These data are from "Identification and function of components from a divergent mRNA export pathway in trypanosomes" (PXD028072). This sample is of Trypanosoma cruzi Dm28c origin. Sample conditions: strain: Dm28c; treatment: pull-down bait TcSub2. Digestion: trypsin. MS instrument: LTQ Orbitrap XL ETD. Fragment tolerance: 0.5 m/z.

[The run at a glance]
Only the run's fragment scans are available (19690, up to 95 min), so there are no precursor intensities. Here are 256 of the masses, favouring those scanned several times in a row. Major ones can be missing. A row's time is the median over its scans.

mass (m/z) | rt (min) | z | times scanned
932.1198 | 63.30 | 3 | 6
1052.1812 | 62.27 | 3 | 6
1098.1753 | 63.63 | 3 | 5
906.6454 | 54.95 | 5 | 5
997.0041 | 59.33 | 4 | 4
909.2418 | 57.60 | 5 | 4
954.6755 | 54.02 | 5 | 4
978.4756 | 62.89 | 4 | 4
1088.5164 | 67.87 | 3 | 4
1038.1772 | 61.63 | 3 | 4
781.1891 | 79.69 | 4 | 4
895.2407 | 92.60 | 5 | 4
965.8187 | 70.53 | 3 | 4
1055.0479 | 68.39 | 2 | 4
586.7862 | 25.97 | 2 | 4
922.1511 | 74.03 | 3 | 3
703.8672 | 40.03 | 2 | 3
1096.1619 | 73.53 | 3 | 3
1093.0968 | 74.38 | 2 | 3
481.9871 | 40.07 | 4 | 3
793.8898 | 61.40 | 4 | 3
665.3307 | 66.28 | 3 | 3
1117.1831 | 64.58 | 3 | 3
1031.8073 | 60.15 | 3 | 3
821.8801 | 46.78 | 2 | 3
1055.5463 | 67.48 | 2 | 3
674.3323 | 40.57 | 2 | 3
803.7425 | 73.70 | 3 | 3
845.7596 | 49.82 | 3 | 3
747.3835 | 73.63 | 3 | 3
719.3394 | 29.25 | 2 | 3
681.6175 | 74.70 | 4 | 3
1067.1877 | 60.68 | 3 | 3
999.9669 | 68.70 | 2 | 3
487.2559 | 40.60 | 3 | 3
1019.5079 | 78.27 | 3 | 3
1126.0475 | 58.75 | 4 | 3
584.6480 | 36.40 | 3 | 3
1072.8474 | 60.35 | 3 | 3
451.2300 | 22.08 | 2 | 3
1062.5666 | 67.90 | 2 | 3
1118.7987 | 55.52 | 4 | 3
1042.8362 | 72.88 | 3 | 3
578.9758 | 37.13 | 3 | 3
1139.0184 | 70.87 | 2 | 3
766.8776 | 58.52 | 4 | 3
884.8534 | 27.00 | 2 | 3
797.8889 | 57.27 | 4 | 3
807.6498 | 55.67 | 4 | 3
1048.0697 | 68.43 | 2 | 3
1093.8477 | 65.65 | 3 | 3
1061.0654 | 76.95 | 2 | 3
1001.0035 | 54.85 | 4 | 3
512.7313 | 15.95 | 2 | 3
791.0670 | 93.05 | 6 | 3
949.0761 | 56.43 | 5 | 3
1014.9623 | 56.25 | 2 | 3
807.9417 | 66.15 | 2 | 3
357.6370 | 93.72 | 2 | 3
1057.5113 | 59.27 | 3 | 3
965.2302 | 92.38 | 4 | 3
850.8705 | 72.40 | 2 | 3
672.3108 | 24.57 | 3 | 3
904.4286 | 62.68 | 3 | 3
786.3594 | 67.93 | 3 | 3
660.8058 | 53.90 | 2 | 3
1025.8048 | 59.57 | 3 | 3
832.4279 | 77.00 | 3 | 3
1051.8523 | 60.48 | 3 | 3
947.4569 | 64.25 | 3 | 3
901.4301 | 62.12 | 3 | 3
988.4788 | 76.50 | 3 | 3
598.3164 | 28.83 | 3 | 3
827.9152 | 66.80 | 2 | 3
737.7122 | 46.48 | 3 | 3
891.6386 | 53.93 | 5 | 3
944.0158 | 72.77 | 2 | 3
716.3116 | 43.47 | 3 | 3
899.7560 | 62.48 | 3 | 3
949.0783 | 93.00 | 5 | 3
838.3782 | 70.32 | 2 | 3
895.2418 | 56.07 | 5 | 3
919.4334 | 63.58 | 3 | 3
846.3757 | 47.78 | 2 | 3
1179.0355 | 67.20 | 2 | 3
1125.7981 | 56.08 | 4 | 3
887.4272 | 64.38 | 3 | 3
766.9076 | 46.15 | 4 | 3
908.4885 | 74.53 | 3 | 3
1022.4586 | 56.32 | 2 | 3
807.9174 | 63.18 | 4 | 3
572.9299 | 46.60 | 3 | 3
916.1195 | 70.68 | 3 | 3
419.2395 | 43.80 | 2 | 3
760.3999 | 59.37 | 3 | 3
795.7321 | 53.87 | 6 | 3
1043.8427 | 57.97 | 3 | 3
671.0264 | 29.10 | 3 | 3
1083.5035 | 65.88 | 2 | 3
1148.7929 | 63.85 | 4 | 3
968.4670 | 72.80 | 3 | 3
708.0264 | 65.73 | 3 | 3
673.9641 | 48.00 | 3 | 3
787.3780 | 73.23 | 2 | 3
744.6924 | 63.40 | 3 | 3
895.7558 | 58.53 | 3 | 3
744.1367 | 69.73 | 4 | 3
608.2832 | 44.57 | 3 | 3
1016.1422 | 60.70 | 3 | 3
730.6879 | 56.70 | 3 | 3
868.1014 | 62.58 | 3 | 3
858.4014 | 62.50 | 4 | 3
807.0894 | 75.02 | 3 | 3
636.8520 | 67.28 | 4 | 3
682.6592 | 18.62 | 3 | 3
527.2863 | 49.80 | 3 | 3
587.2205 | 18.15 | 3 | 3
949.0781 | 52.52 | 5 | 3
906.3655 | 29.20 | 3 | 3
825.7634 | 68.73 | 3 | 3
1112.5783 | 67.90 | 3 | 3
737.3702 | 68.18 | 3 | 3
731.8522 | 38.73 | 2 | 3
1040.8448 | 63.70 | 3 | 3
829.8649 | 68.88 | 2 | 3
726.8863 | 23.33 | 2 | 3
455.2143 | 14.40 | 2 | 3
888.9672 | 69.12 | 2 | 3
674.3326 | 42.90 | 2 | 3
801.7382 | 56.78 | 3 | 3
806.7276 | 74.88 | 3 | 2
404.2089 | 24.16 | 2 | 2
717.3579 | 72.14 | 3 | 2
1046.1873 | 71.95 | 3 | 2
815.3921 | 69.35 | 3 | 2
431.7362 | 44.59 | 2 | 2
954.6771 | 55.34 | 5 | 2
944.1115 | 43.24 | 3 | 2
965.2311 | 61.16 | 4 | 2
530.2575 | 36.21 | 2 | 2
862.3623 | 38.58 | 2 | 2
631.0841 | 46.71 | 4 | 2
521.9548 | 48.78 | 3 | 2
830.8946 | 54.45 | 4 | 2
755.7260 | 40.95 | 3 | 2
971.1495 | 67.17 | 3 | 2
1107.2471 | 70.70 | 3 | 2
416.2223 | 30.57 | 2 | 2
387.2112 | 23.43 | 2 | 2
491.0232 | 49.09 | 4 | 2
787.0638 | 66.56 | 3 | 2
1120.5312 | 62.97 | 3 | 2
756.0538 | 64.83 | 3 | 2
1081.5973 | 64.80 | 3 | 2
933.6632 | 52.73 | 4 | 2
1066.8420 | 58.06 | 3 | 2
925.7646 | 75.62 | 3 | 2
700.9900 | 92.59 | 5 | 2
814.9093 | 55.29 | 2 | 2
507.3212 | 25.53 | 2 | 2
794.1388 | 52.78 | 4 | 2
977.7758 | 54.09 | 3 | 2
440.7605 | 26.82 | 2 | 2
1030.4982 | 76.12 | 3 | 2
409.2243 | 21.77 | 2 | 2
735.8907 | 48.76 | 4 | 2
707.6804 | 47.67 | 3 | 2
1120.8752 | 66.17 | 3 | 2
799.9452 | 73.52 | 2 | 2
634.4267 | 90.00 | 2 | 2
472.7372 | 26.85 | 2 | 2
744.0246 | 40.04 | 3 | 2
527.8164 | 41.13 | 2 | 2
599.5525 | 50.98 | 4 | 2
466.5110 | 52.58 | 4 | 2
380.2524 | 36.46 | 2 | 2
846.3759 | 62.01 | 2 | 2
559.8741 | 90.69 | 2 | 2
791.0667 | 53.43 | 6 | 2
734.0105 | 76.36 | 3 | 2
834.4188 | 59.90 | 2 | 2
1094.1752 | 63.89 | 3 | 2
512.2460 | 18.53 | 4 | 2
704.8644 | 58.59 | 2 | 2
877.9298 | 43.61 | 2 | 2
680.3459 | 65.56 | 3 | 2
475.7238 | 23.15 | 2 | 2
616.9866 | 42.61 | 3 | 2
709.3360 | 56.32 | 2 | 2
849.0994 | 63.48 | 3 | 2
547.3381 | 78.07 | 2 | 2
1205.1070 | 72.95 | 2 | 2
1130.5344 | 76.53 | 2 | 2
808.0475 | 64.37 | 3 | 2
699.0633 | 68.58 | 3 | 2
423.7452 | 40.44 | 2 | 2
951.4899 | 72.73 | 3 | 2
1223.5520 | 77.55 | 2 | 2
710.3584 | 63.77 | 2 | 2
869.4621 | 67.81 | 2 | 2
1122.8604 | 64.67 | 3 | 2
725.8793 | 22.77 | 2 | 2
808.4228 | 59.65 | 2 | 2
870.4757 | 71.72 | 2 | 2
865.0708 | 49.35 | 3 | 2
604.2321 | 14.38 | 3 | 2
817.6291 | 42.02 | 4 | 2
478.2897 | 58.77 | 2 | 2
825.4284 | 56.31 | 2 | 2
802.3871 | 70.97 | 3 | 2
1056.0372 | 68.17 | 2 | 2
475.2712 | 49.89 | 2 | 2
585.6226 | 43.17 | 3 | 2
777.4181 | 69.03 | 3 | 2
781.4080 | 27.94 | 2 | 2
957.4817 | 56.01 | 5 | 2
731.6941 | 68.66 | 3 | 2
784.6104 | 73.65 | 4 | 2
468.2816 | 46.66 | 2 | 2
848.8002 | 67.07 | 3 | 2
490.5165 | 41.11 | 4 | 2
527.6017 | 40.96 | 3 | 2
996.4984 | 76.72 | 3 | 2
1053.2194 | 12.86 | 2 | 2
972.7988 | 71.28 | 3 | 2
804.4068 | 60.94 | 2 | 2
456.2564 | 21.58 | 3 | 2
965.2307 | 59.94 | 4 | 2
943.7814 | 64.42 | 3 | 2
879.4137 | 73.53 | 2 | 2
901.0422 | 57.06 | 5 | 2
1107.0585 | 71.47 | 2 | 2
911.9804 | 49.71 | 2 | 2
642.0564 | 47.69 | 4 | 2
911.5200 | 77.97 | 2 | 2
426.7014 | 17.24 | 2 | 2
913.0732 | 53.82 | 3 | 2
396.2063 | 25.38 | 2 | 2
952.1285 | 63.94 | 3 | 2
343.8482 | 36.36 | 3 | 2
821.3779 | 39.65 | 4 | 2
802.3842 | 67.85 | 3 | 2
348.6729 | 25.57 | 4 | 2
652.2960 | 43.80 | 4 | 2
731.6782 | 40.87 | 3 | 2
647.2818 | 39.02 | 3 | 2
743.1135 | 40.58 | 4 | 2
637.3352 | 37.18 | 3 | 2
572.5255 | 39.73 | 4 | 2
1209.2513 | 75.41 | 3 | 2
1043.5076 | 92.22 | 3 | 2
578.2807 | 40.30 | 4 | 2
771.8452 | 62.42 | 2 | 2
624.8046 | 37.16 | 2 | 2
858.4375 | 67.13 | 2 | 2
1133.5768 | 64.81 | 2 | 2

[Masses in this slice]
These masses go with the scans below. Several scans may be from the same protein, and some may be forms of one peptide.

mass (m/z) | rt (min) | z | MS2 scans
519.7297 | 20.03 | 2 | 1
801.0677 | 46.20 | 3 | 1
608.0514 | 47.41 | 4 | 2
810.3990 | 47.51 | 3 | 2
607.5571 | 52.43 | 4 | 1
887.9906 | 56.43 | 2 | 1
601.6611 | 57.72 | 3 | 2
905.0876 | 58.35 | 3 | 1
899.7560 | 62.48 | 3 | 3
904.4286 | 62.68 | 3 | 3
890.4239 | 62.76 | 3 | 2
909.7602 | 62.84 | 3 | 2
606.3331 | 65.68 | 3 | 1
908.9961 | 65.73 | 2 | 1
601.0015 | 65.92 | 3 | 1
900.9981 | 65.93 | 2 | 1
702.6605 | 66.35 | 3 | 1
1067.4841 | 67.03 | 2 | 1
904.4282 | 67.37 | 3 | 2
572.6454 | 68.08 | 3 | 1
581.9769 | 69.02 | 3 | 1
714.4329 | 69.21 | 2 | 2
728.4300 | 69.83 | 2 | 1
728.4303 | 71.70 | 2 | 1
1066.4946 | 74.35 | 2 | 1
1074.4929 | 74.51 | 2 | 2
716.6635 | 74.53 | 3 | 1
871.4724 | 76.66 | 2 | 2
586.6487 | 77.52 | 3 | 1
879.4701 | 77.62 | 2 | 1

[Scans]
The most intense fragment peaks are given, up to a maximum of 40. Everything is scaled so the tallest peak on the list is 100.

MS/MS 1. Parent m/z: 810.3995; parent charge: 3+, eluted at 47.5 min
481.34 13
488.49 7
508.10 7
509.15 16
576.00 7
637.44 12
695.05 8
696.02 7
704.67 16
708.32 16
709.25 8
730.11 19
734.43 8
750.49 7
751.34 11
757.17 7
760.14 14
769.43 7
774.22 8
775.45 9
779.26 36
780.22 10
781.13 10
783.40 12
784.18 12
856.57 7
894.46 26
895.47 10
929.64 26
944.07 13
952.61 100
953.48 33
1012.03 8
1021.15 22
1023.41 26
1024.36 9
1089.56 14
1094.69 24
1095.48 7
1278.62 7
Call: QLFHPEQLIS(+27.99)GKEDAANNYAR
Estimated confidence: probable
Marked peaks: y5 637.44 | y6 708.32 | y7 779.26 | y8 894.46 | y9 1023.41 | y14 2+ 775.45 | y17 2+ 952.61 | y18 2+ 1021.15 | y19 2+ 1094.69 | y19 3+ 730.11 | b11 1278.62 | y18-H2O 2+ 1012.03 | b4-H2O 508.10 | b4-NH3 509.15 | b6-H2O 734.43 | b9-NH3 1089.56 | b12-H2O 2+ 695.05 | y6 M+1 709.25 | y7 M+1 780.22 | y8 M+1 895.47 | y9 M+1 1024.36

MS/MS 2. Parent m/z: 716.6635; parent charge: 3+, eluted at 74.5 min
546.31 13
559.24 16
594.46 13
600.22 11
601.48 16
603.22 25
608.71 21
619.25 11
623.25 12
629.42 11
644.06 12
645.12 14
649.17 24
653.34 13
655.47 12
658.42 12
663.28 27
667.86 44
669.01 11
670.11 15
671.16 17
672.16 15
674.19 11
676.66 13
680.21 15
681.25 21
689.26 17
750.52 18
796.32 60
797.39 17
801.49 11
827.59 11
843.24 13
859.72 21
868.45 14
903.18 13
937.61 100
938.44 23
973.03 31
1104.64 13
Call: (+42.01)-TIGVEDDAFNTFFSETGAGK
Estimated confidence: outside chance
Marked peaks: y7 649.17 | y8 796.32 | y12 2+ 653.34 | y16 2+ 868.45 | b8 843.24 | b11 2+ 603.22 | b12 2+ 676.66 | b13 2+ 750.52 | b17 2+ 937.61 | b18 2+ 973.03 | b12-H2O 2+ 667.86 | y8 M+1 797.39

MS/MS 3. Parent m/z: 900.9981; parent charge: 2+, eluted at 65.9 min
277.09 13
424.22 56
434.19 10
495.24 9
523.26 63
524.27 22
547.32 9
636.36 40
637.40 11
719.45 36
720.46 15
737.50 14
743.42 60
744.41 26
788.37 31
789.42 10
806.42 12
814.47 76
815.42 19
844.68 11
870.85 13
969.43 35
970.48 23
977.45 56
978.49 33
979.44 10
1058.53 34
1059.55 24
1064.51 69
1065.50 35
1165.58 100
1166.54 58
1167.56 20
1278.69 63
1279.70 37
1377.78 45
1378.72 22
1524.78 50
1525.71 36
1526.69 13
Call: (+26.02)-IHFVLTSYAPVISAEK
Estimated confidence: probable
Marked peaks: y4 434.19 | y5 547.32 | y7 743.42 | y8 814.47 | y9 977.45 | y10 1064.51 | y11 1165.58 | y12 1278.69 | y13 1377.78 | y14 1524.78 | b2 277.09 | b3 424.22 | b4 523.26 | b5 636.36 | b6 737.50 | b9 1058.53 | b6-H2O 719.45 | b7-H2O 806.42 | a4 495.24 | b4 M+1 524.27 | b5 M+1 637.40 | b6-H2O M+1 720.46 | y7 M+1 744.41 | y8 M+1 815.42 | y9 M+1 978.49 | b9 M+1 1059.55 | y10 M+1 1065.50 | y11 M+1 1166.54 | y12 M+1 1279.70 | y13 M+1 1378.72 | y14 M+1 1525.71

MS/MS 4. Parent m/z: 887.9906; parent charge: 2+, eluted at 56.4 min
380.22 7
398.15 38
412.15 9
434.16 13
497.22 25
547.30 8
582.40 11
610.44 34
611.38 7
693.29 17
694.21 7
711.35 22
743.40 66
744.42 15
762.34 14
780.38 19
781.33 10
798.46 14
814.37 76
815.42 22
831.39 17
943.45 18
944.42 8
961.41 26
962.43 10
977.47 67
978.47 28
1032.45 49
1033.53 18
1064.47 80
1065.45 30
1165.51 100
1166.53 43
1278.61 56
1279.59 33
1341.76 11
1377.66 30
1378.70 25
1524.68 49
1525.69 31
Against scan 3, the neutral mass is about 26.02 Da lighter. Recurring here: that scan's y7, y8, y9, y10, y11, y12, y13 and y14. Moved by the same mass: that scan's b3 to 398.15, b4 to 497.22, b5 to 610.44, b6 to 711.35, b9 to 1032.45.
Call: IHFVLTSYAPVISAEK
Estimated confidence: secure
Marked peaks: y4 434.16 | y5 547.30 | y7 743.40 | y8 814.37 | y9 977.47 | y10 1064.47 | y11 1165.51 | y12 1278.61 | y13 1377.66 | y14 1524.68 | y15 2+ 831.39 | b3 398.15 | b4 497.22 | b5 610.44 | b6 711.35 | b7 798.46 | b8 961.41 | b9 1032.45 | b12 1341.76 | b3-H2O 380.22 | b6-H2O 693.29 | b7-H2O 780.38 | b8-H2O 943.45 | a5 582.40 | b5 M+1 611.38 | b6-H2O M+1 694.21 | y7 M+1 744.42 | b7-H2O M+1 781.33 | y8 M+1 815.42 | b8-H2O M+1 944.42 | b8 M+1 962.43 | y9 M+1 978.47 | b9 M+1 1033.53 | y10 M+1 1065.45 | y11 M+1 1166.53 | y12 M+1 1279.59 | y13 M+1 1378.70 | y14 M+1 1525.69

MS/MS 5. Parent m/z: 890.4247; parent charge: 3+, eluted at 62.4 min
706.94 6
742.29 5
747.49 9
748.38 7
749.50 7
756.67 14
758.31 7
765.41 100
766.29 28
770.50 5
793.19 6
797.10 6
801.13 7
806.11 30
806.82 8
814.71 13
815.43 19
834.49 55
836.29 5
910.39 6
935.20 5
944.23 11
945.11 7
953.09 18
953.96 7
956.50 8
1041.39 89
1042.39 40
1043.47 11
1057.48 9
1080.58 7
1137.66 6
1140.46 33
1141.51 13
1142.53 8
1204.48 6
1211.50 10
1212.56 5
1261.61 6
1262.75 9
Call: AYHEQLSVSEISNAVFEPASMMTK
Estimated confidence: probable
Marked peaks: y9 1041.39 | y10 1140.46 | y13 2+ 706.94 | b6 742.29 | b15 2+ 814.71 | b17 2+ 953.09 | b20 2+ 1080.58 | b8-H2O 910.39 | b15-H2O 2+ 806.11 | y7 or b14 2+ 765.41 | b17-H2O 2+ or b17-NH3 2+ 944.23 | y11 or b22 2+ 1211.50 | y9 M+1 1042.39 | y10 M+1 1141.51

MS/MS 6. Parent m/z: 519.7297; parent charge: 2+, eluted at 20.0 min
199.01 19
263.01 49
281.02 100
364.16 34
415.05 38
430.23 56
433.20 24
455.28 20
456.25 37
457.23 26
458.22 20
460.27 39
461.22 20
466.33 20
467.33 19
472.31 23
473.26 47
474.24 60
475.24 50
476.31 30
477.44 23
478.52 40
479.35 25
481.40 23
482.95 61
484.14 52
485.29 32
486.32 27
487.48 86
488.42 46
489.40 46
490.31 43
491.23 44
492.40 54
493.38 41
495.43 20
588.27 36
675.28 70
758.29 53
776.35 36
Call: unknown

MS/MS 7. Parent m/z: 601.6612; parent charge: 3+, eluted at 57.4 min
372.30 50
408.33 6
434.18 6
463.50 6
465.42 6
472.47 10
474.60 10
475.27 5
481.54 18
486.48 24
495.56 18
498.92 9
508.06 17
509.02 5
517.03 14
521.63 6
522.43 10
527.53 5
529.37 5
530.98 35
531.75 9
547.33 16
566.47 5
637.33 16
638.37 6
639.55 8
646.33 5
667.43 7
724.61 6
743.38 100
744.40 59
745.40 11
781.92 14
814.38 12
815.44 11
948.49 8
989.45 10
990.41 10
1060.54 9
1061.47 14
Call: (+27.99)-IHFVLTSYAPVISAEK
Estimated confidence: outside chance
Marked peaks: y4 434.18 | y5 547.33 | y6 646.33 | y7 743.38 | y7 2+ 372.30 | y8 814.38 | b5 638.37 | b8 989.45 | b8 2+ 495.56 | b9 1060.54 | b9 2+ 530.98 | y5-H2O 529.37 | y7 M+1 744.40

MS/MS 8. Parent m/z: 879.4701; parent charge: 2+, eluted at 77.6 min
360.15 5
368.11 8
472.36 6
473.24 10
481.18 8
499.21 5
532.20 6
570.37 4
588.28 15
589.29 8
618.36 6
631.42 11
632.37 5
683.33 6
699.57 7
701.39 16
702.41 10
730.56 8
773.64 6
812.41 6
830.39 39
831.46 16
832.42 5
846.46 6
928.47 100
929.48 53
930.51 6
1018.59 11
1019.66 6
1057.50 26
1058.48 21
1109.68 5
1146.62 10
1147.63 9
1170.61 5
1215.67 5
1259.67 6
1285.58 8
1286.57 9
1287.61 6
Call: (+42.01)-AVFLDLEPTVVDEIR
Estimated confidence: favoured
Marked peaks: y4 532.20 | y5 631.42 | y6 730.56 | y7 831.46 | y8 928.47 | y9 1057.50 | y10 1170.61 | y11 1285.58 | b3 360.15 | b4 473.24 | b5 588.28 | b6 701.39 | b7 830.39 | b5-H2O 570.37 | b6-H2O 683.33 | b7-H2O 812.41 | b10-H2O 1109.68 | b5 M+1 589.29 | y5 M+1 632.37 | y7 M+1 832.42 | y8 M+1 929.48 | y9 M+1 1058.48

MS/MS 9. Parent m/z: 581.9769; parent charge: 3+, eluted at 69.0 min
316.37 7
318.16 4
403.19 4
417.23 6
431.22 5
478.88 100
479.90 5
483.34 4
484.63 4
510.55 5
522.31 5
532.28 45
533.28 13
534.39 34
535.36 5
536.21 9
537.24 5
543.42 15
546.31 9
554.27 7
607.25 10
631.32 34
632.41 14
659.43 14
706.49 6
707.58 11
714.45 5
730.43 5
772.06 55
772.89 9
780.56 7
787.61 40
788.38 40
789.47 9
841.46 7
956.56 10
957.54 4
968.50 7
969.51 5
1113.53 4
Call: AVFLDLEPT(+27.99)VVDEIR
Estimated confidence: probable
Marked peaks: y3 417.23 | y4 532.28 | y5 631.32 | y5 2+ 316.37 | y6 730.43 | y8 956.56 | y8 2+ 478.88 | y9 2+ 543.42 | y13 2+ 787.61 | b3 318.16 | b4 431.22 | b5 546.31 | b6 659.43 | b7 788.38 | b10 1113.53 | b11 2+ 607.25 | y7-H2O 841.46 | y9-H2O 2+ 534.39 | y4 M+1 533.28 | y5 M+1 632.41 | b7 M+1 789.47 | y8 M+1 957.54

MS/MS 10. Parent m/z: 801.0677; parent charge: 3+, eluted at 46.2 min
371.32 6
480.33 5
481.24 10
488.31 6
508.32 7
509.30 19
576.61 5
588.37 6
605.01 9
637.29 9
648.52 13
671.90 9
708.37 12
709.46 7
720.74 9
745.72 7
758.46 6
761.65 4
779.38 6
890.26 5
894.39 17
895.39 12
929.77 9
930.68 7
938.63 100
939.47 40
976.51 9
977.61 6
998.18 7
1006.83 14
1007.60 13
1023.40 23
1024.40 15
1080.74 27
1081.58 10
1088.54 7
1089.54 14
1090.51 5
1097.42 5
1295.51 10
Compared with scan 1, the neutral mass is about 28.00 Da lighter. Shared peaks include scan 1's y5, y6, y7, y8 and y9. Shifted by that mass, divided by the ion's charge: that scan's y14 2+ to 761.65, y17 2+ to 938.63, y18 2+ to 1006.83, y19 2+ to 1080.74, y19 3+ to 720.74.
Call: QLFHPEQLISGKEDAANNYAR
Estimated confidence: secure
Marked peaks: y5 637.29 | y6 708.37 | y7 779.38 | y8 894.39 | y9 1023.40 | y10 2+ 576.61 | y11 2+ 605.01 | y12 1295.51 | y12 2+ 648.52 | y14 2+ 761.65 | y16 2+ 890.26 | y17 2+ 938.63 | y18 2+ 1006.83 | y18 3+ 671.90 | y19 2+ 1080.74 | y19 3+ 720.74 | y20 3+ 758.46 | y18-H2O 2+ 998.18 | b3-H2O 371.32 | b4-H2O 508.32 | b4-NH3 509.30 | b8-NH3 976.51 | b9-H2O 1088.54 | b9-NH3 1089.54 | b10-H2O 2+ 588.37 | y6 M+1 709.46 | y8 M+1 895.39 | b8-NH3 M+1 977.61 | y9 M+1 1024.40 | b9-NH3 M+1 1090.51

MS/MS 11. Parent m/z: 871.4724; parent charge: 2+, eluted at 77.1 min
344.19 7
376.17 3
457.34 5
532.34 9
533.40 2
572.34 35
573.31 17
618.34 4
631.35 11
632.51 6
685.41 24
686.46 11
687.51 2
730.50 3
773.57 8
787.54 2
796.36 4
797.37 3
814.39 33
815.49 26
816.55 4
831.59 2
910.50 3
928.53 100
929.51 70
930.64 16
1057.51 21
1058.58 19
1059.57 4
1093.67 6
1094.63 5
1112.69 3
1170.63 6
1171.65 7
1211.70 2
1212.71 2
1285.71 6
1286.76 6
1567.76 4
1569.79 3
Against scan 9, this peptide measures about 1.98 Da lighter. The peaks in common include scan 9's y4, y5 and y6.
Call: (+26.02)-AVFLDLEPTVVDEIR
Estimated confidence: probable
Marked peaks: y4 532.34 | y5 631.35 | y6 730.50 | y7 831.59 | y8 928.53 | y9 1057.51 | y10 1170.63 | y11 1285.71 | y13 2+ 773.57 | b3 344.19 | b4 457.34 | b5 572.34 | b6 685.41 | b7 814.39 | b14 1567.76 | y8-H2O 910.50 | b7-H2O 796.36 | b10-H2O 1093.67 | y4 M+1 533.40 | b5 M+1 573.31 | y5 M+1 632.51 | b6 M+1 686.46 | y8 M+1 929.51 | y11 M+1 1286.76

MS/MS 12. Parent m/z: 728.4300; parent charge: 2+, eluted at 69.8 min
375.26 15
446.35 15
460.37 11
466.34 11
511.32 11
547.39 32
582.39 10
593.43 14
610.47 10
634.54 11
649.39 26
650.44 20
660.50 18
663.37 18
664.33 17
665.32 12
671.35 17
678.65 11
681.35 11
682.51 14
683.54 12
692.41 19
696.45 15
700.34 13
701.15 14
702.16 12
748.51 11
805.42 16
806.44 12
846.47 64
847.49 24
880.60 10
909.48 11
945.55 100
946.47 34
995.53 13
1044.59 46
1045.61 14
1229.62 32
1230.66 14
Call: LIGQVVS(+27.99)ALTASLR
Estimated confidence: probable
Marked peaks: y3 375.26 | y4 446.35 | y5 547.39 | y6 660.50 | y8 846.47 | y9 945.55 | y10 1044.59 | y12 1229.62 | b5 511.32 | b6 610.47 | b9 909.48 | b6-NH3 593.43 | a6 582.39 | y8 M+1 847.49 | y9 M+1 946.47 | y10 M+1 1045.61 | y12 M+1 1230.66

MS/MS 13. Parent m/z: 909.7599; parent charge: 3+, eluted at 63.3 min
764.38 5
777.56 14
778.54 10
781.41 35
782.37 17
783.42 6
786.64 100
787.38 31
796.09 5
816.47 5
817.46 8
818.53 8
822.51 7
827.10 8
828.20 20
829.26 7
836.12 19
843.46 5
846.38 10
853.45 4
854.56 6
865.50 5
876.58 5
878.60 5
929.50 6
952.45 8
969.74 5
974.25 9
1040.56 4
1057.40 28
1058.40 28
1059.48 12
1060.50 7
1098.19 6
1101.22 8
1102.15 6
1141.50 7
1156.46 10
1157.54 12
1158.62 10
Call: (+42.01)-AYHEQLSVSEISNAVFEPASM(+15.99)MTK
Estimated confidence: outside chance
Also possible: (+42.01)-AYHEQLSVSEISNAVFEPASMM(+15.99)TK (outside chance)
Marked peaks, taking the likeliest candidate: y7 781.41 | y10 1156.46 | y21 2+ 1157.54 | b14 2+ 786.64 | b17 2+ 974.25 | b8-H2O 952.45 | b14-H2O 2+ 777.56 | y15 2+ or b15 2+ 836.12 | y9 or b9 1057.40 | y7 M+1 782.37

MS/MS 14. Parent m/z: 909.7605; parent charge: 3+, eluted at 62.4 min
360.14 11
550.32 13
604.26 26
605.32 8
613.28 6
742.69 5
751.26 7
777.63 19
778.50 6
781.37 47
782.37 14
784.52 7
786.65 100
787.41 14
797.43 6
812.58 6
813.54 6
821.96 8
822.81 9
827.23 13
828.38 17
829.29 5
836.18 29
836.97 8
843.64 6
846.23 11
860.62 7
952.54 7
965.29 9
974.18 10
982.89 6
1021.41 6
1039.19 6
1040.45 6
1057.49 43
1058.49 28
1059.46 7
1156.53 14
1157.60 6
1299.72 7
Call: (+42.01)-AYHEQLSVSEISNAVFEPASMM(+15.99)TK
Estimated confidence: outside chance
Also possible: (+42.01)-AYHEQLSVSEISNAVFEPASM(+15.99)MTK (outside chance)
Marked peaks, taking the likeliest candidate: y5 613.28 | y7 781.37 | y10 1156.53 | b6 784.52 | b11 1299.72 | b14 2+ 786.65 | b17 2+ 974.18 | b8-H2O 952.54 | b14-H2O 2+ 777.63 | y15 2+ or b15 2+ 836.18 | b17-H2O 2+ or b17-NH3 2+ 965.29 | y9 or b9 1057.49 | y7 M+1 782.37

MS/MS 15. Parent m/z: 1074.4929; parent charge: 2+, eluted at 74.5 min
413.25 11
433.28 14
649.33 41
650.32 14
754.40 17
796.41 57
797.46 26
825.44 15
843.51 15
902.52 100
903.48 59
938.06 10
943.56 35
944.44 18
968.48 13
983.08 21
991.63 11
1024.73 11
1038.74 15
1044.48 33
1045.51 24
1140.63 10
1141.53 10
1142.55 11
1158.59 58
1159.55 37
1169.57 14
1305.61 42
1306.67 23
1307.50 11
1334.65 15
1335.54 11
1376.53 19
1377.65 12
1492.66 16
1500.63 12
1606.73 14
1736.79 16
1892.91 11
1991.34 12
Call: (+42.01)-TIGVEDDAFNTFFSETGAGK
Estimated confidence: favoured
Marked peaks: y5 433.28 | y7 649.33 | y8 796.41 | y9 943.56 | y10 1044.48 | y11 1158.59 | y12 1305.61 | y13 1376.53 | y15 1606.73 | b4 413.25 | b8 843.51 | y11-H2O 1140.63 | b7-H2O 754.40 | b8-H2O 825.44 | b12-H2O 1334.65 | y7 M+1 650.32 | y8 M+1 797.46 | y9 M+1 944.44 | y10 M+1 1045.51 | y11 M+1 1159.55 | y12 M+1 1306.67 | b12-H2O M+1 1335.54 | y13 M+1 1377.65

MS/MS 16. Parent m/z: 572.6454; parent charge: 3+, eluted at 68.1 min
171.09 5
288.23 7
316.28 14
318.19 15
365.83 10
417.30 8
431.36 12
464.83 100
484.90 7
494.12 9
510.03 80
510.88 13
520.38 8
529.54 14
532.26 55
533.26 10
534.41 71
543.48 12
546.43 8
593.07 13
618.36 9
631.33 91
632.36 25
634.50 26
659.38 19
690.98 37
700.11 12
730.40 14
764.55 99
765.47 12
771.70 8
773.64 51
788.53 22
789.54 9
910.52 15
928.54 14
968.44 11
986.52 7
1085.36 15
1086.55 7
Relative to scan 11, the neutral mass is about 26.02 Da lighter. The peaks in common include that scan's y4, y5, y6, y8 and y13 2+. Moved by the same mass: scan 11's b3 to 318.19, b4 to 431.36, b5 to 546.43, b6 to 659.38, b7 to 788.53.
Call: AVFLDLEPTVVDEIR
Estimated confidence: secure
Marked peaks: y2 288.23 | y3 417.30 | y4 532.26 | y5 631.33 | y5 2+ 316.28 | y6 730.40 | y6 2+ 365.83 | y8 928.54 | y8 2+ 464.83 | y9 2+ 529.54 | y12 2+ 700.11 | y13 2+ 773.64 | b2 171.09 | b3 318.19 | b4 431.36 | b5 546.43 | b6 659.38 | b7 788.53 | b9 986.52 | b9 2+ 494.12 | b10 2+ 543.48 | b11 2+ 593.07 | b14 2+ 771.70 | y8-H2O 910.52 | y9-H2O 2+ 520.38 | y11-H2O 2+ 634.50 | y12-H2O 2+ 690.98 | y13-H2O 2+ 764.55 | b9-H2O 2+ 484.90 | b10-H2O 2+ 534.41 | y4 M+1 533.26 | y5 M+1 632.36 | b7 M+1 789.54

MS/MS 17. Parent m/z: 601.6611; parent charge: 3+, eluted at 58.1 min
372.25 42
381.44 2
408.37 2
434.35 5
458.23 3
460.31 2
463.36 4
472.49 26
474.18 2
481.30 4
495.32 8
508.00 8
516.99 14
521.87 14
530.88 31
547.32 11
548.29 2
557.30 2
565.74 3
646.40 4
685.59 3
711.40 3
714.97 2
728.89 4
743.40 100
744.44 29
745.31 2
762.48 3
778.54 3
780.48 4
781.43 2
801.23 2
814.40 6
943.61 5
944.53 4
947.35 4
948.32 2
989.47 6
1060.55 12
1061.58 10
Call: IHFVLTS(+27.99)YAPVISAEK
Estimated confidence: outside chance
Also possible: (+27.99)-IHFVLTSYAPVISAEK (outside chance)
Marked peaks, taking the likeliest candidate: y4 434.35 | y5 547.32 | y6 646.40 | y7 743.40 | y7 2+ 372.25 | y8 814.40 | b6 711.40 | b8 989.47 | b8 2+ 495.32 | b9 1060.55 | b9 2+ 530.88 | b12 2+ 685.59 | b13 2+ 728.89 | b9-H2O 2+ 521.87 | y5 M+1 548.29 | y7 M+1 744.44 | b9 M+1 1061.58

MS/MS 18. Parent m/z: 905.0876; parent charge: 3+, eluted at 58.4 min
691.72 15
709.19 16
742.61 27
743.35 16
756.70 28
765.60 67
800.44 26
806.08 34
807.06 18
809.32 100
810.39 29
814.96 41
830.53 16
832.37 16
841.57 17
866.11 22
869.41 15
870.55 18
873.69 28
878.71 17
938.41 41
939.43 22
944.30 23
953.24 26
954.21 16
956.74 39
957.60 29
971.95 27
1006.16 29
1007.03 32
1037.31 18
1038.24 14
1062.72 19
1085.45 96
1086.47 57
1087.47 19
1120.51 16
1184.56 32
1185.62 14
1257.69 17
Call: AYHEQLSVSEISNAVFEPAS(+27.99)M(+15.99)MTK
Estimated confidence: outside chance
Also possible: AYHEQLSVSEISNAVFEPAS(+27.99)MM(+15.99)TK (outside chance); AYHEQLSVSEISNAVFEPASMM(+15.99)T(+27.99)K (outside chance)
Marked peaks, taking the likeliest candidate: y7 809.32 | y8 938.41 | y9 1085.45 | y10 1184.56 | b11 1257.69 | b14 2+ 765.60 | b15 2+ 814.96 | b17 2+ 953.24 | b19 2+ 1037.31 | b15-H2O 2+ 806.08 | y7 M+1 810.39 | y8 M+1 939.43 | y9 M+1 1086.47 | y10 M+1 1185.62

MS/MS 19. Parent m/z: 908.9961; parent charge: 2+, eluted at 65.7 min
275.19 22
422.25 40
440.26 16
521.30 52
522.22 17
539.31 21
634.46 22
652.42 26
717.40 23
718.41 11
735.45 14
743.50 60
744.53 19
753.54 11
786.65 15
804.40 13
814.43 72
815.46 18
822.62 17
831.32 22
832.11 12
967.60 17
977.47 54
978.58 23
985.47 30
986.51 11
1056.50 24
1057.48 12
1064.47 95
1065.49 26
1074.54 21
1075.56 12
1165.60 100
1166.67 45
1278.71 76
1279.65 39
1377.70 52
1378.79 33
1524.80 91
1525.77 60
Compared with scan 4, this peptide measures about 42.01 Da heavier. The peaks in common include scan 4's y8, y9, y10, y11, y12, y13, y14 and y15 2+. Moved by the same mass: scan 4's b3 to 440.26, b4 to 539.31, b5 to 652.42, b6 to 753.54, b9 to 1074.54.
Call: (+42.01)-IHFVLTSYAPVISAEK
Estimated confidence: favoured
Marked peaks: y7 743.50 | y8 814.43 | y9 977.47 | y10 1064.47 | y11 1165.60 | y12 1278.71 | y13 1377.70 | y14 1524.80 | y15 2+ 831.32 | b3 440.26 | b4 539.31 | b5 652.42 | b6 753.54 | b9 1074.54 | b2-H2O 275.19 | b3-H2O 422.25 | b4-H2O 521.30 | b5-H2O 634.46 | b6-H2O 735.45 | b8-H2O 985.47 | b9-H2O 1056.50 | y15-H2O 2+ or b7-H2O 822.62 | b4-H2O M+1 522.22 | y7 M+1 744.53 | y8 M+1 815.46 | y9 M+1 978.58 | b8-H2O M+1 986.51 | b9-H2O M+1 1057.48 | y10 M+1 1065.49 | b9 M+1 1075.56 | y11 M+1 1166.67 | y12 M+1 1279.65 | y13 M+1 1378.79 | y14 M+1 1525.77

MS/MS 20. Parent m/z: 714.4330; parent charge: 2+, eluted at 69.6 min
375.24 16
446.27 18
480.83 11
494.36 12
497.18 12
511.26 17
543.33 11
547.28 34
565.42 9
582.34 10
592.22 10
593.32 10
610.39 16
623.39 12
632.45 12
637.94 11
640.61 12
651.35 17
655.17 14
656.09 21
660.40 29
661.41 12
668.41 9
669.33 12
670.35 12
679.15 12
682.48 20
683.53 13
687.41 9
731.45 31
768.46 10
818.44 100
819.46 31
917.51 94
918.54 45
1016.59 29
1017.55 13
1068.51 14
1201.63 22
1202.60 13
Compared with scan 12, this peptide measures about 27.99 Da lighter. Recurring here: that scan's b5, b6, y3, y4, y5 and y6. Moved by the same mass: that scan's y8 to 818.44, y9 to 917.51, y10 to 1016.59, y12 to 1201.63.
Call: LIGQVVSALTASLR
Estimated confidence: secure
Marked peaks: y3 375.24 | y4 446.27 | y5 547.28 | y6 660.40 | y7 731.45 | y8 818.44 | y9 917.51 | y10 1016.59 | y12 1201.63 | b5 511.26 | b6 610.39 | b8 768.46 | b5-NH3 494.36 | b6-NH3 593.32 | a6 582.34 | y6 M+1 661.41 | y8 M+1 819.46 | y9 M+1 918.54 | y10 M+1 1017.55 | y12 M+1 1202.60

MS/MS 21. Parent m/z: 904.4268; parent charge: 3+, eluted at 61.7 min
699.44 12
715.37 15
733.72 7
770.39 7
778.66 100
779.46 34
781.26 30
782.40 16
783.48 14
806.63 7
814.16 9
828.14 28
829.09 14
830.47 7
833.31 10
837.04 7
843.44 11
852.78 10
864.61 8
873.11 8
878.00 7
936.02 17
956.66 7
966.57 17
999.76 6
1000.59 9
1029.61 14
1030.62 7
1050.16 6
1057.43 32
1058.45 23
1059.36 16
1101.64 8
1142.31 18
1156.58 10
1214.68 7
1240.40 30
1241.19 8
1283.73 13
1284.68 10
Call: (+26.02)-AYHEQLSVSEISNAVFEPASMM(+15.99)TK
Estimated confidence: outside chance
Also possible: (+26.02)-AYHEQLSVSEISNAVFEPASM(+15.99)MTK (outside chance)
Marked peaks, taking the likeliest candidate: y7 781.26 | y9 1057.43 | y10 1156.58 | b11 1283.73 | b14 2+ 778.66 | b15 2+ 828.14 | b19 2+ 1050.16 | y7 M+1 782.40 | y9 M+1 1058.45 | b11 M+1 1284.68

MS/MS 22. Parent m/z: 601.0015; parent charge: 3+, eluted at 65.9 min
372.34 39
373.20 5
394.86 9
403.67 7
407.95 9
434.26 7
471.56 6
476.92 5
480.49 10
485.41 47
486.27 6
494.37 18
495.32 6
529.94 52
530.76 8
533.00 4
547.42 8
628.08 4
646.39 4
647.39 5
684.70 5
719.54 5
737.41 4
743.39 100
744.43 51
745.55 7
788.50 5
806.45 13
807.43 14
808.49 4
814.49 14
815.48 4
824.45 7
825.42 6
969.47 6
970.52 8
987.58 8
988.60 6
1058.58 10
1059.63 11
Call: (+26.02)-IHFVLTSYAPVISAEK
Estimated confidence: outside chance
Marked peaks: y4 434.26 | y5 547.42 | y6 646.39 | y7 743.39 | y7 2+ 372.34 | y8 814.49 | y8 2+ 407.95 | y10 2+ 533.00 | b6 737.41 | b7 824.45 | b8 987.58 | b8 2+ 494.37 | b9 1058.58 | b9 2+ 529.94 | b11 2+ 628.08 | y9-H2O 2+ 480.49 | b7-H2O 806.45 | b7-NH3 807.43 | b8-H2O 2+ 485.41 | y7 M+1 744.43 | b7-NH3 M+1 808.49 | y8 M+1 815.48 | b8 M+1 988.60

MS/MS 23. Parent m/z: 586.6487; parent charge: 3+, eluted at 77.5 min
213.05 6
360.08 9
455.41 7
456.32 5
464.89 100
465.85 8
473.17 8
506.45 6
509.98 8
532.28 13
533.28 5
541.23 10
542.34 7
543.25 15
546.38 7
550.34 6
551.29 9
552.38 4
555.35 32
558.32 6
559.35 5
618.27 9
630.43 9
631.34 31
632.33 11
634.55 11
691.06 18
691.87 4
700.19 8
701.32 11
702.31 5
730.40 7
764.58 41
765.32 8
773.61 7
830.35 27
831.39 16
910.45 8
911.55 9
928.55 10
Relative to scan 16, this peptide measures about 42.01 Da heavier. The peaks in common include that scan's y4, y5, y6, y8, y8 2+ and y13 2+. Moved by the same mass: scan 16's b2 to 213.05, b3 to 360.08, b4 to 473.17, b6 to 701.32, b7 to 830.35.
Call: (+42.01)-AVFLDLEPTVVDEIR
Estimated confidence: probable
Marked peaks: y4 532.28 | y5 631.34 | y6 730.40 | y8 928.55 | y8 2+ 464.89 | y13 2+ 773.61 | b2 213.05 | b3 360.08 | b4 473.17 | b6 701.32 | b7 830.35 | y8-H2O 910.45 | y12-H2O 2+ 691.06 | y13-H2O 2+ 764.58 | b10-H2O 2+ 555.35 | y4 M+1 533.28 | y5 M+1 632.33 | b6 M+1 702.31

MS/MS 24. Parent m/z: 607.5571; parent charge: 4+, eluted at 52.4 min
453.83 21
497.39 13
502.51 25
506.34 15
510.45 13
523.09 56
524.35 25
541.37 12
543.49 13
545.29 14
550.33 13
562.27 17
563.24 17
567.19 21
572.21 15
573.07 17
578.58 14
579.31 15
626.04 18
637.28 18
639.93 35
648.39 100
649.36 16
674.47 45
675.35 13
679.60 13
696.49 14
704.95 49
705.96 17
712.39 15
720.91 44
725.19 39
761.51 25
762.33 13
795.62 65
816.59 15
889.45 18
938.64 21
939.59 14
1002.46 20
Call: (+26.02)-QLFHPEQLISGKEDAANNYAR
Estimated confidence: outside chance
Marked peaks: y4 523.09 | y5 637.28 | y12 2+ 648.39 | y13 2+ 704.95 | y14 2+ 761.51 | y17 2+ 938.64 | y19 3+ 720.91 | b7 2+ 453.83 | b8 2+ 510.45 | b7-NH3 889.45 | b8-NH3 1002.46

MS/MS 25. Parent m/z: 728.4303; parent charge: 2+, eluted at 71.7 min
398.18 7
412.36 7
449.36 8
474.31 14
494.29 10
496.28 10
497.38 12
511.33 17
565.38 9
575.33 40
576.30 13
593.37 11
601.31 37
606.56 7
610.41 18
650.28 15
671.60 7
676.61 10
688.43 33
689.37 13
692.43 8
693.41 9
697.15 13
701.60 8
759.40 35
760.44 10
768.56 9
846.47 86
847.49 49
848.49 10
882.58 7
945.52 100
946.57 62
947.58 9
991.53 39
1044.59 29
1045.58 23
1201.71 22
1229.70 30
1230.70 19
Same precursor as scan 12, but 2 min later. A modification may sit on another residue here, which would move the fragments between the two sites. The peaks in common include scan 12's b5, b6, y8, y9, y10 and y12.
Call: LIGQVVSALTAS(+27.99)LR
Estimated confidence: favoured
Marked peaks: y4 474.31 | y5 575.33 | y6 688.43 | y7 759.40 | y8 846.47 | y9 945.52 | y10 1044.59 | y12 1229.70 | b4 412.36 | b5 511.33 | b6 610.41 | b8 768.56 | y12-H2O 2+ 606.56 | b5-NH3 494.29 | b6-NH3 593.37 | y5 M+1 576.30 | y6 M+1 689.37 | y7 M+1 760.44 | y8 M+1 847.49 | y9 M+1 946.57 | y10 M+1 1045.58 | y12 M+1 1230.70

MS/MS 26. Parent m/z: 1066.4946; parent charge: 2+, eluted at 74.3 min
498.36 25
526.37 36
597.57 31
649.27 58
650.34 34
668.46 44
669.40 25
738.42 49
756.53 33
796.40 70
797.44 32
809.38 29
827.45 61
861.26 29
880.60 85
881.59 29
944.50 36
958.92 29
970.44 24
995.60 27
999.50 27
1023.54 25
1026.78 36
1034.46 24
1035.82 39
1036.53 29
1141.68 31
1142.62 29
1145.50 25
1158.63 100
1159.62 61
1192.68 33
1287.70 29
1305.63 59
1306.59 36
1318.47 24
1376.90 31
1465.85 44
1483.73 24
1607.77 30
Call: (+26.02)-TIGVEDDAFNTFFSETGAGK
Estimated confidence: outside chance
Marked peaks: y7 649.27 | y8 796.40 | y11 1158.63 | y12 1305.63 | y13 1376.90 | b5 526.37 | b7 756.53 | b8 827.45 | b13 1483.73 | y12-H2O 1287.70 | b7-H2O 738.42 | b8-H2O 809.38 | b12-H2O 1318.47 | a5 498.36 | y8 M+1 797.44 | y11 M+1 1159.62 | y12 M+1 1306.59

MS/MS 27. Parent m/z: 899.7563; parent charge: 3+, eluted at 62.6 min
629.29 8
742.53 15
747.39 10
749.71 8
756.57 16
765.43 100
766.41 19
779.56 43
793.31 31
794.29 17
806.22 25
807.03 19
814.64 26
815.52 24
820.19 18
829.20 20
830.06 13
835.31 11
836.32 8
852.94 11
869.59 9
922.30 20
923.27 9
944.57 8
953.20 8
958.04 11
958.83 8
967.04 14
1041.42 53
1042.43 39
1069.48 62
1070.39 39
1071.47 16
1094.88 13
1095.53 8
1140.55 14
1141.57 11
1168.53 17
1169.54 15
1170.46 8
Call: AYHEQLSVSEISNAVFEPAS(+27.99)MMTK
Estimated confidence: outside chance
Also possible: AYHEQLS(+27.99)VSEISNAVFEPASMMTK (outside chance); AYHEQLSVSEISNAVFEPASMMT(+27.99)K (outside chance)
Marked peaks, taking the likeliest candidate: y7 793.31 | y8 922.30 | y9 1069.48 | y10 1168.53 | b7 829.20 | b14 2+ 765.43 | b17 2+ 953.20 | b20 2+ 1094.88 | b14-H2O 2+ 756.57 | b5 or b11 2+ 629.29 | y7 M+1 794.29 | b7 M+1 830.06 | y8 M+1 923.27 | y9 M+1 1070.39 | y10 M+1 1169.54

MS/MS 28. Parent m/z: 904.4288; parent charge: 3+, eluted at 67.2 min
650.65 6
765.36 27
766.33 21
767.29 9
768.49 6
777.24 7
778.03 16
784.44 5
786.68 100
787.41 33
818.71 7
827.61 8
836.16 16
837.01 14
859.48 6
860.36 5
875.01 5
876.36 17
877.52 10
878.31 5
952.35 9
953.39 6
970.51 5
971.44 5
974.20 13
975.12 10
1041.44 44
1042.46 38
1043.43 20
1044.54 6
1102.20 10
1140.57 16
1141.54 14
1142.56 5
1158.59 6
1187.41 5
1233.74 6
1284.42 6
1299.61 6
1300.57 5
Call: (+42.01)-AYHEQLSVSEISNAVFEPASMMTK
Estimated confidence: outside chance
Marked peaks: y7 765.36 | y9 1041.44 | y10 1140.57 | b6 784.44 | b8 970.51 | b14 2+ 786.68 | b15 2+ 836.16 | b17 2+ 974.20 | y8-H2O 876.36 | b8-H2O 952.35 | y8-H2O M+1 877.52 | y10 M+1 1141.54

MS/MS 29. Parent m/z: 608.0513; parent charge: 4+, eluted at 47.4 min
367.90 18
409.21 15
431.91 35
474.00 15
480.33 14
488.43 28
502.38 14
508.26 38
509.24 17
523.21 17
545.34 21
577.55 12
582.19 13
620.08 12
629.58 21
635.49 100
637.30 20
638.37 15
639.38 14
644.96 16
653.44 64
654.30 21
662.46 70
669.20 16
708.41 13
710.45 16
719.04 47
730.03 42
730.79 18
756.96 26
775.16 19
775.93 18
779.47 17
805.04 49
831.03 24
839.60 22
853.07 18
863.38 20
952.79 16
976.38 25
The same neutral mass as scan 1, at another charge and at about the same time. Recurring here: that scan's y5, y6, y7, y17 2+ and y19 3+.
Call: QLFHPEQLIS(+27.99)GKEDAANNYAR
Estimated confidence: probable
Marked peaks: y3 409.21 | y4 523.21 | y5 637.30 | y6 708.41 | y7 779.47 | y12 2+ 662.46 | y13 2+ 719.04 | y15 2+ 839.60 | y17 2+ 952.79 | y17 3+ 635.49 | y19 3+ 730.03 | b4-H2O 508.26 | b7-NH3 863.38 | b4-H2O M+1 509.24

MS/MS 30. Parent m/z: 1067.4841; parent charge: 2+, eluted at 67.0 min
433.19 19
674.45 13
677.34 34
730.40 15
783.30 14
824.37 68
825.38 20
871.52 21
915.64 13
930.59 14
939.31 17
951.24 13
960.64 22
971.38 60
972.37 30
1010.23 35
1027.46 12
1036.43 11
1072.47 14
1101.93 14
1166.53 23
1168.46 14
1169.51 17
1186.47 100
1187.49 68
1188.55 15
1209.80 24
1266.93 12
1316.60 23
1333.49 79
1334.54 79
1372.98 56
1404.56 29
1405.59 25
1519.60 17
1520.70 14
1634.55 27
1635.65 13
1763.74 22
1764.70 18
Call: TIGVEDDAFNTFFS(+27.99)ETGAGK
Estimated confidence: favoured
Also possible: TIGVEDDAFNTFFSET(+27.99)GAGK (outside chance)
Marked peaks, taking the likeliest candidate: y5 433.19 | y7 677.34 | y8 824.37 | y9 971.38 | y10 1072.47 | y11 1186.47 | y12 1333.49 | y13 1404.56 | y14 1519.60 | y15 1634.55 | y16 1763.74 | y18 2+ 960.64 | b7 730.40 | y11-H2O 1168.46 | y11-NH3 1169.51 | y12-NH3 1316.60 | b8-H2O 783.30 | y8 M+1 825.38 | y9 M+1 972.37 | y11 M+1 1187.49 | y12 M+1 1334.54 | y13 M+1 1405.59 | y14 M+1 1520.70 | y15 M+1 1635.65 | y16 M+1 1764.70

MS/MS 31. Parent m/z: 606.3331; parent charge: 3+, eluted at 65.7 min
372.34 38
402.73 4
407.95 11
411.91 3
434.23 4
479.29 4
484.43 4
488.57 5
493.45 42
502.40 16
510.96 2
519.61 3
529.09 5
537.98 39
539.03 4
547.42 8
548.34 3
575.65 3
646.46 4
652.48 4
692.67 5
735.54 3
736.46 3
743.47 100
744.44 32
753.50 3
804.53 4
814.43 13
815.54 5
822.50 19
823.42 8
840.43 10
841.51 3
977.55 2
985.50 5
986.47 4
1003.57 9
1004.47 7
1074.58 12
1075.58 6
Compared with scan 4, the neutral mass is about 42.01 Da heavier. Shared peaks include scan 4's y4, y5, y7, y8 and y9. Shifted by that mass: scan 4's b5 to 652.48, b6 to 753.50, b7 to 840.43, b8 to 1003.57, b9 to 1074.58.
Call: (+42.01)-IHFVLTSYAPVISAEK
Estimated confidence: favoured
Marked peaks: y4 434.23 | y5 547.42 | y6 646.46 | y7 743.47 | y7 2+ 372.34 | y8 814.43 | y8 2+ 407.95 | y9 977.55 | b5 652.48 | b6 753.50 | b7 840.43 | b8 1003.57 | b8 2+ 502.40 | b9 1074.58 | b9 2+ 537.98 | b6-H2O 735.54 | b8-H2O 985.50 | b8-H2O 2+ 493.45 | b7-H2O or y15-H2O 2+ 822.50 | y5 M+1 548.34 | y7 M+1 744.44 | y8 M+1 815.54 | b7 M+1 841.51 | b8-H2O M+1 986.47 | b8 M+1 1004.47 | b9 M+1 1075.58

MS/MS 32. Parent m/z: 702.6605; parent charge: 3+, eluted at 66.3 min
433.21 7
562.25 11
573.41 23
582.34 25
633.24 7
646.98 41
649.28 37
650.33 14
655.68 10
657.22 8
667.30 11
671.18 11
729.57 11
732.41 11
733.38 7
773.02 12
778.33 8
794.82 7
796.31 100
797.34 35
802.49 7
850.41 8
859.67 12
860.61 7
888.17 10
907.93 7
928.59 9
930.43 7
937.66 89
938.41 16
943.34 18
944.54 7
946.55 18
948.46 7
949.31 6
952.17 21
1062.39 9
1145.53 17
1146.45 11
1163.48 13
Call: TIGVEDDAFNTFFSETGAGK
Estimated confidence: probable
Marked peaks: y5 433.21 | y6 562.25 | y7 649.28 | y8 796.31 | y9 943.34 | y18 2+ 946.55 | b9 948.46 | b10 1062.39 | b11 1163.48 | b11 2+ 582.34 | b12 2+ 655.68 | b13 2+ 729.57 | b14 2+ 773.02 | b16 2+ 888.17 | b18 2+ 952.17 | y8-H2O 778.33 | y15-H2O 2+ 794.82 | b9-H2O 930.43 | b11-H2O 2+ 573.41 | b12-H2O 2+ 646.98 | y7 M+1 650.33 | y8 M+1 797.34

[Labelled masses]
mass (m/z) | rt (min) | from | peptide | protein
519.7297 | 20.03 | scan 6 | no label | -
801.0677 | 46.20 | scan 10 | QLFHPEQLISGKEDAANNYAR | Tubulin alpha chain (Q27352)
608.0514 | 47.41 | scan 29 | QLFHPEQLIS(+27.99)GKEDAANNYAR | Tubulin alpha chain (Q27352)
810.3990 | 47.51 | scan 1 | QLFHPEQLIS(+27.99)GKEDAANNYAR | Tubulin alpha chain (Q27352)
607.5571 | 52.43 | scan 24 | (+26.02)-QLFHPEQLISGKEDAANNYAR (only a guess) | Tubulin alpha chain (Q27352), if the peptide is right
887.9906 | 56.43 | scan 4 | IHFVLTSYAPVISAEK | a variant or close relative of Tubulin alpha chain (Q27352)
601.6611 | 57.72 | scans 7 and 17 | (+27.99)-IHFVLTSYAPVISAEK (only a guess) | a variant or close relative of Tubulin alpha chain (Q27352), if the peptide is right
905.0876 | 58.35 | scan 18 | AYHEQLSVSEISNAVFEPAS(+27.99)M(+15.99)MTK (only a guess) | Tubulin alpha chain (Q27352), if the peptide is right
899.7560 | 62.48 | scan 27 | AYHEQLSVSEISNAVFEPAS(+27.99)MMTK (only a guess) | Tubulin alpha chain (Q27352), if the peptide is right
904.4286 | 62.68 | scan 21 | (+26.02)-AYHEQLSVSEISNAVFEPASMM(+15.99)TK (only a guess) | Tubulin alpha chain (Q27352), if the peptide is right
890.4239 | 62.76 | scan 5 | AYHEQLSVSEISNAVFEPASMMTK | Tubulin alpha chain (Q27352)
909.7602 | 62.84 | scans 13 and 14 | (+42.01)-AYHEQLSVSEISNAVFEPASM(+15.99)MTK (only a guess) | Tubulin alpha chain (Q27352), if the peptide is right
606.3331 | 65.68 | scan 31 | (+42.01)-IHFVLTSYAPVISAEK (uncertain) | a variant or close relative of Tubulin alpha chain (Q27352), if the peptide is right
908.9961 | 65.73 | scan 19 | (+42.01)-IHFVLTSYAPVISAEK (uncertain) | a variant or close relative of Tubulin alpha chain (Q27352), if the peptide is right
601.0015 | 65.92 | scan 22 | (+26.02)-IHFVLTSYAPVISAEK (only a guess) | a variant or close relative of Tubulin alpha chain (Q27352), if the peptide is right
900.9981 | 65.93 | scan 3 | (+26.02)-IHFVLTSYAPVISAEK | a variant or close relative of Tubulin alpha chain (Q27352)
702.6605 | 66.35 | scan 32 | TIGVEDDAFNTFFSETGAGK | Tubulin alpha chain (Q27352)
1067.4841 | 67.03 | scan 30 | TIGVEDDAFNTFFS(+27.99)ETGAGK (site uncertain) | Tubulin alpha chain (Q27352)
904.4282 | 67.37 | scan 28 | (+42.01)-AYHEQLSVSEISNAVFEPASMMTK (only a guess) | Tubulin alpha chain (Q27352), if the peptide is right
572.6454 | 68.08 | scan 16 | AVFLDLEPTVVDEIR | Tubulin alpha chain (Q27352)
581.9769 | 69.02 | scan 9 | AVFLDLEPT(+27.99)VVDEIR | Tubulin alpha chain (Q27352)
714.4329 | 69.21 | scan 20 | LIGQVVSALTASLR | Tubulin alpha chain (Q27352)
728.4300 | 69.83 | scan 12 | LIGQVVS(+27.99)ALTASLR | Tubulin alpha chain (Q27352)
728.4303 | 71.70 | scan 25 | LIGQVVSALTAS(+27.99)LR (uncertain) | Tubulin alpha chain (Q27352), if the peptide is right
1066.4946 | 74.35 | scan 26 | (+26.02)-TIGVEDDAFNTFFSETGAGK (only a guess) | Tubulin alpha chain (Q27352), if the peptide is right
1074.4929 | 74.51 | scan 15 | (+42.01)-TIGVEDDAFNTFFSETGAGK (uncertain) | Tubulin alpha chain (Q27352), if the peptide is right
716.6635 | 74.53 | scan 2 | (+42.01)-TIGVEDDAFNTFFSETGAGK (only a guess) | Tubulin alpha chain (Q27352), if the peptide is right
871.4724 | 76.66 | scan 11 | (+26.02)-AVFLDLEPTVVDEIR | Tubulin alpha chain (Q27352)
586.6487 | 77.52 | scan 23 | (+42.01)-AVFLDLEPTVVDEIR | Tubulin alpha chain (Q27352)
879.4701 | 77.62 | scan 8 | (+42.01)-AVFLDLEPTVVDEIR (uncertain) | Tubulin alpha chain (Q27352), if the peptide is right

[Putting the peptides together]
- Scans 1, 3, 4, 5, 9, 10, 11, 12, 16, 20, 23, 29, 30 and 32: 6 peptides of Tubulin alpha chain (Q27352) or of its close relatives. Scans 2, 7, 8, 13, 14, 15, 17, 18, 19, 21, 22, 24, 25, 26, 27, 28 and 31 may belong here too.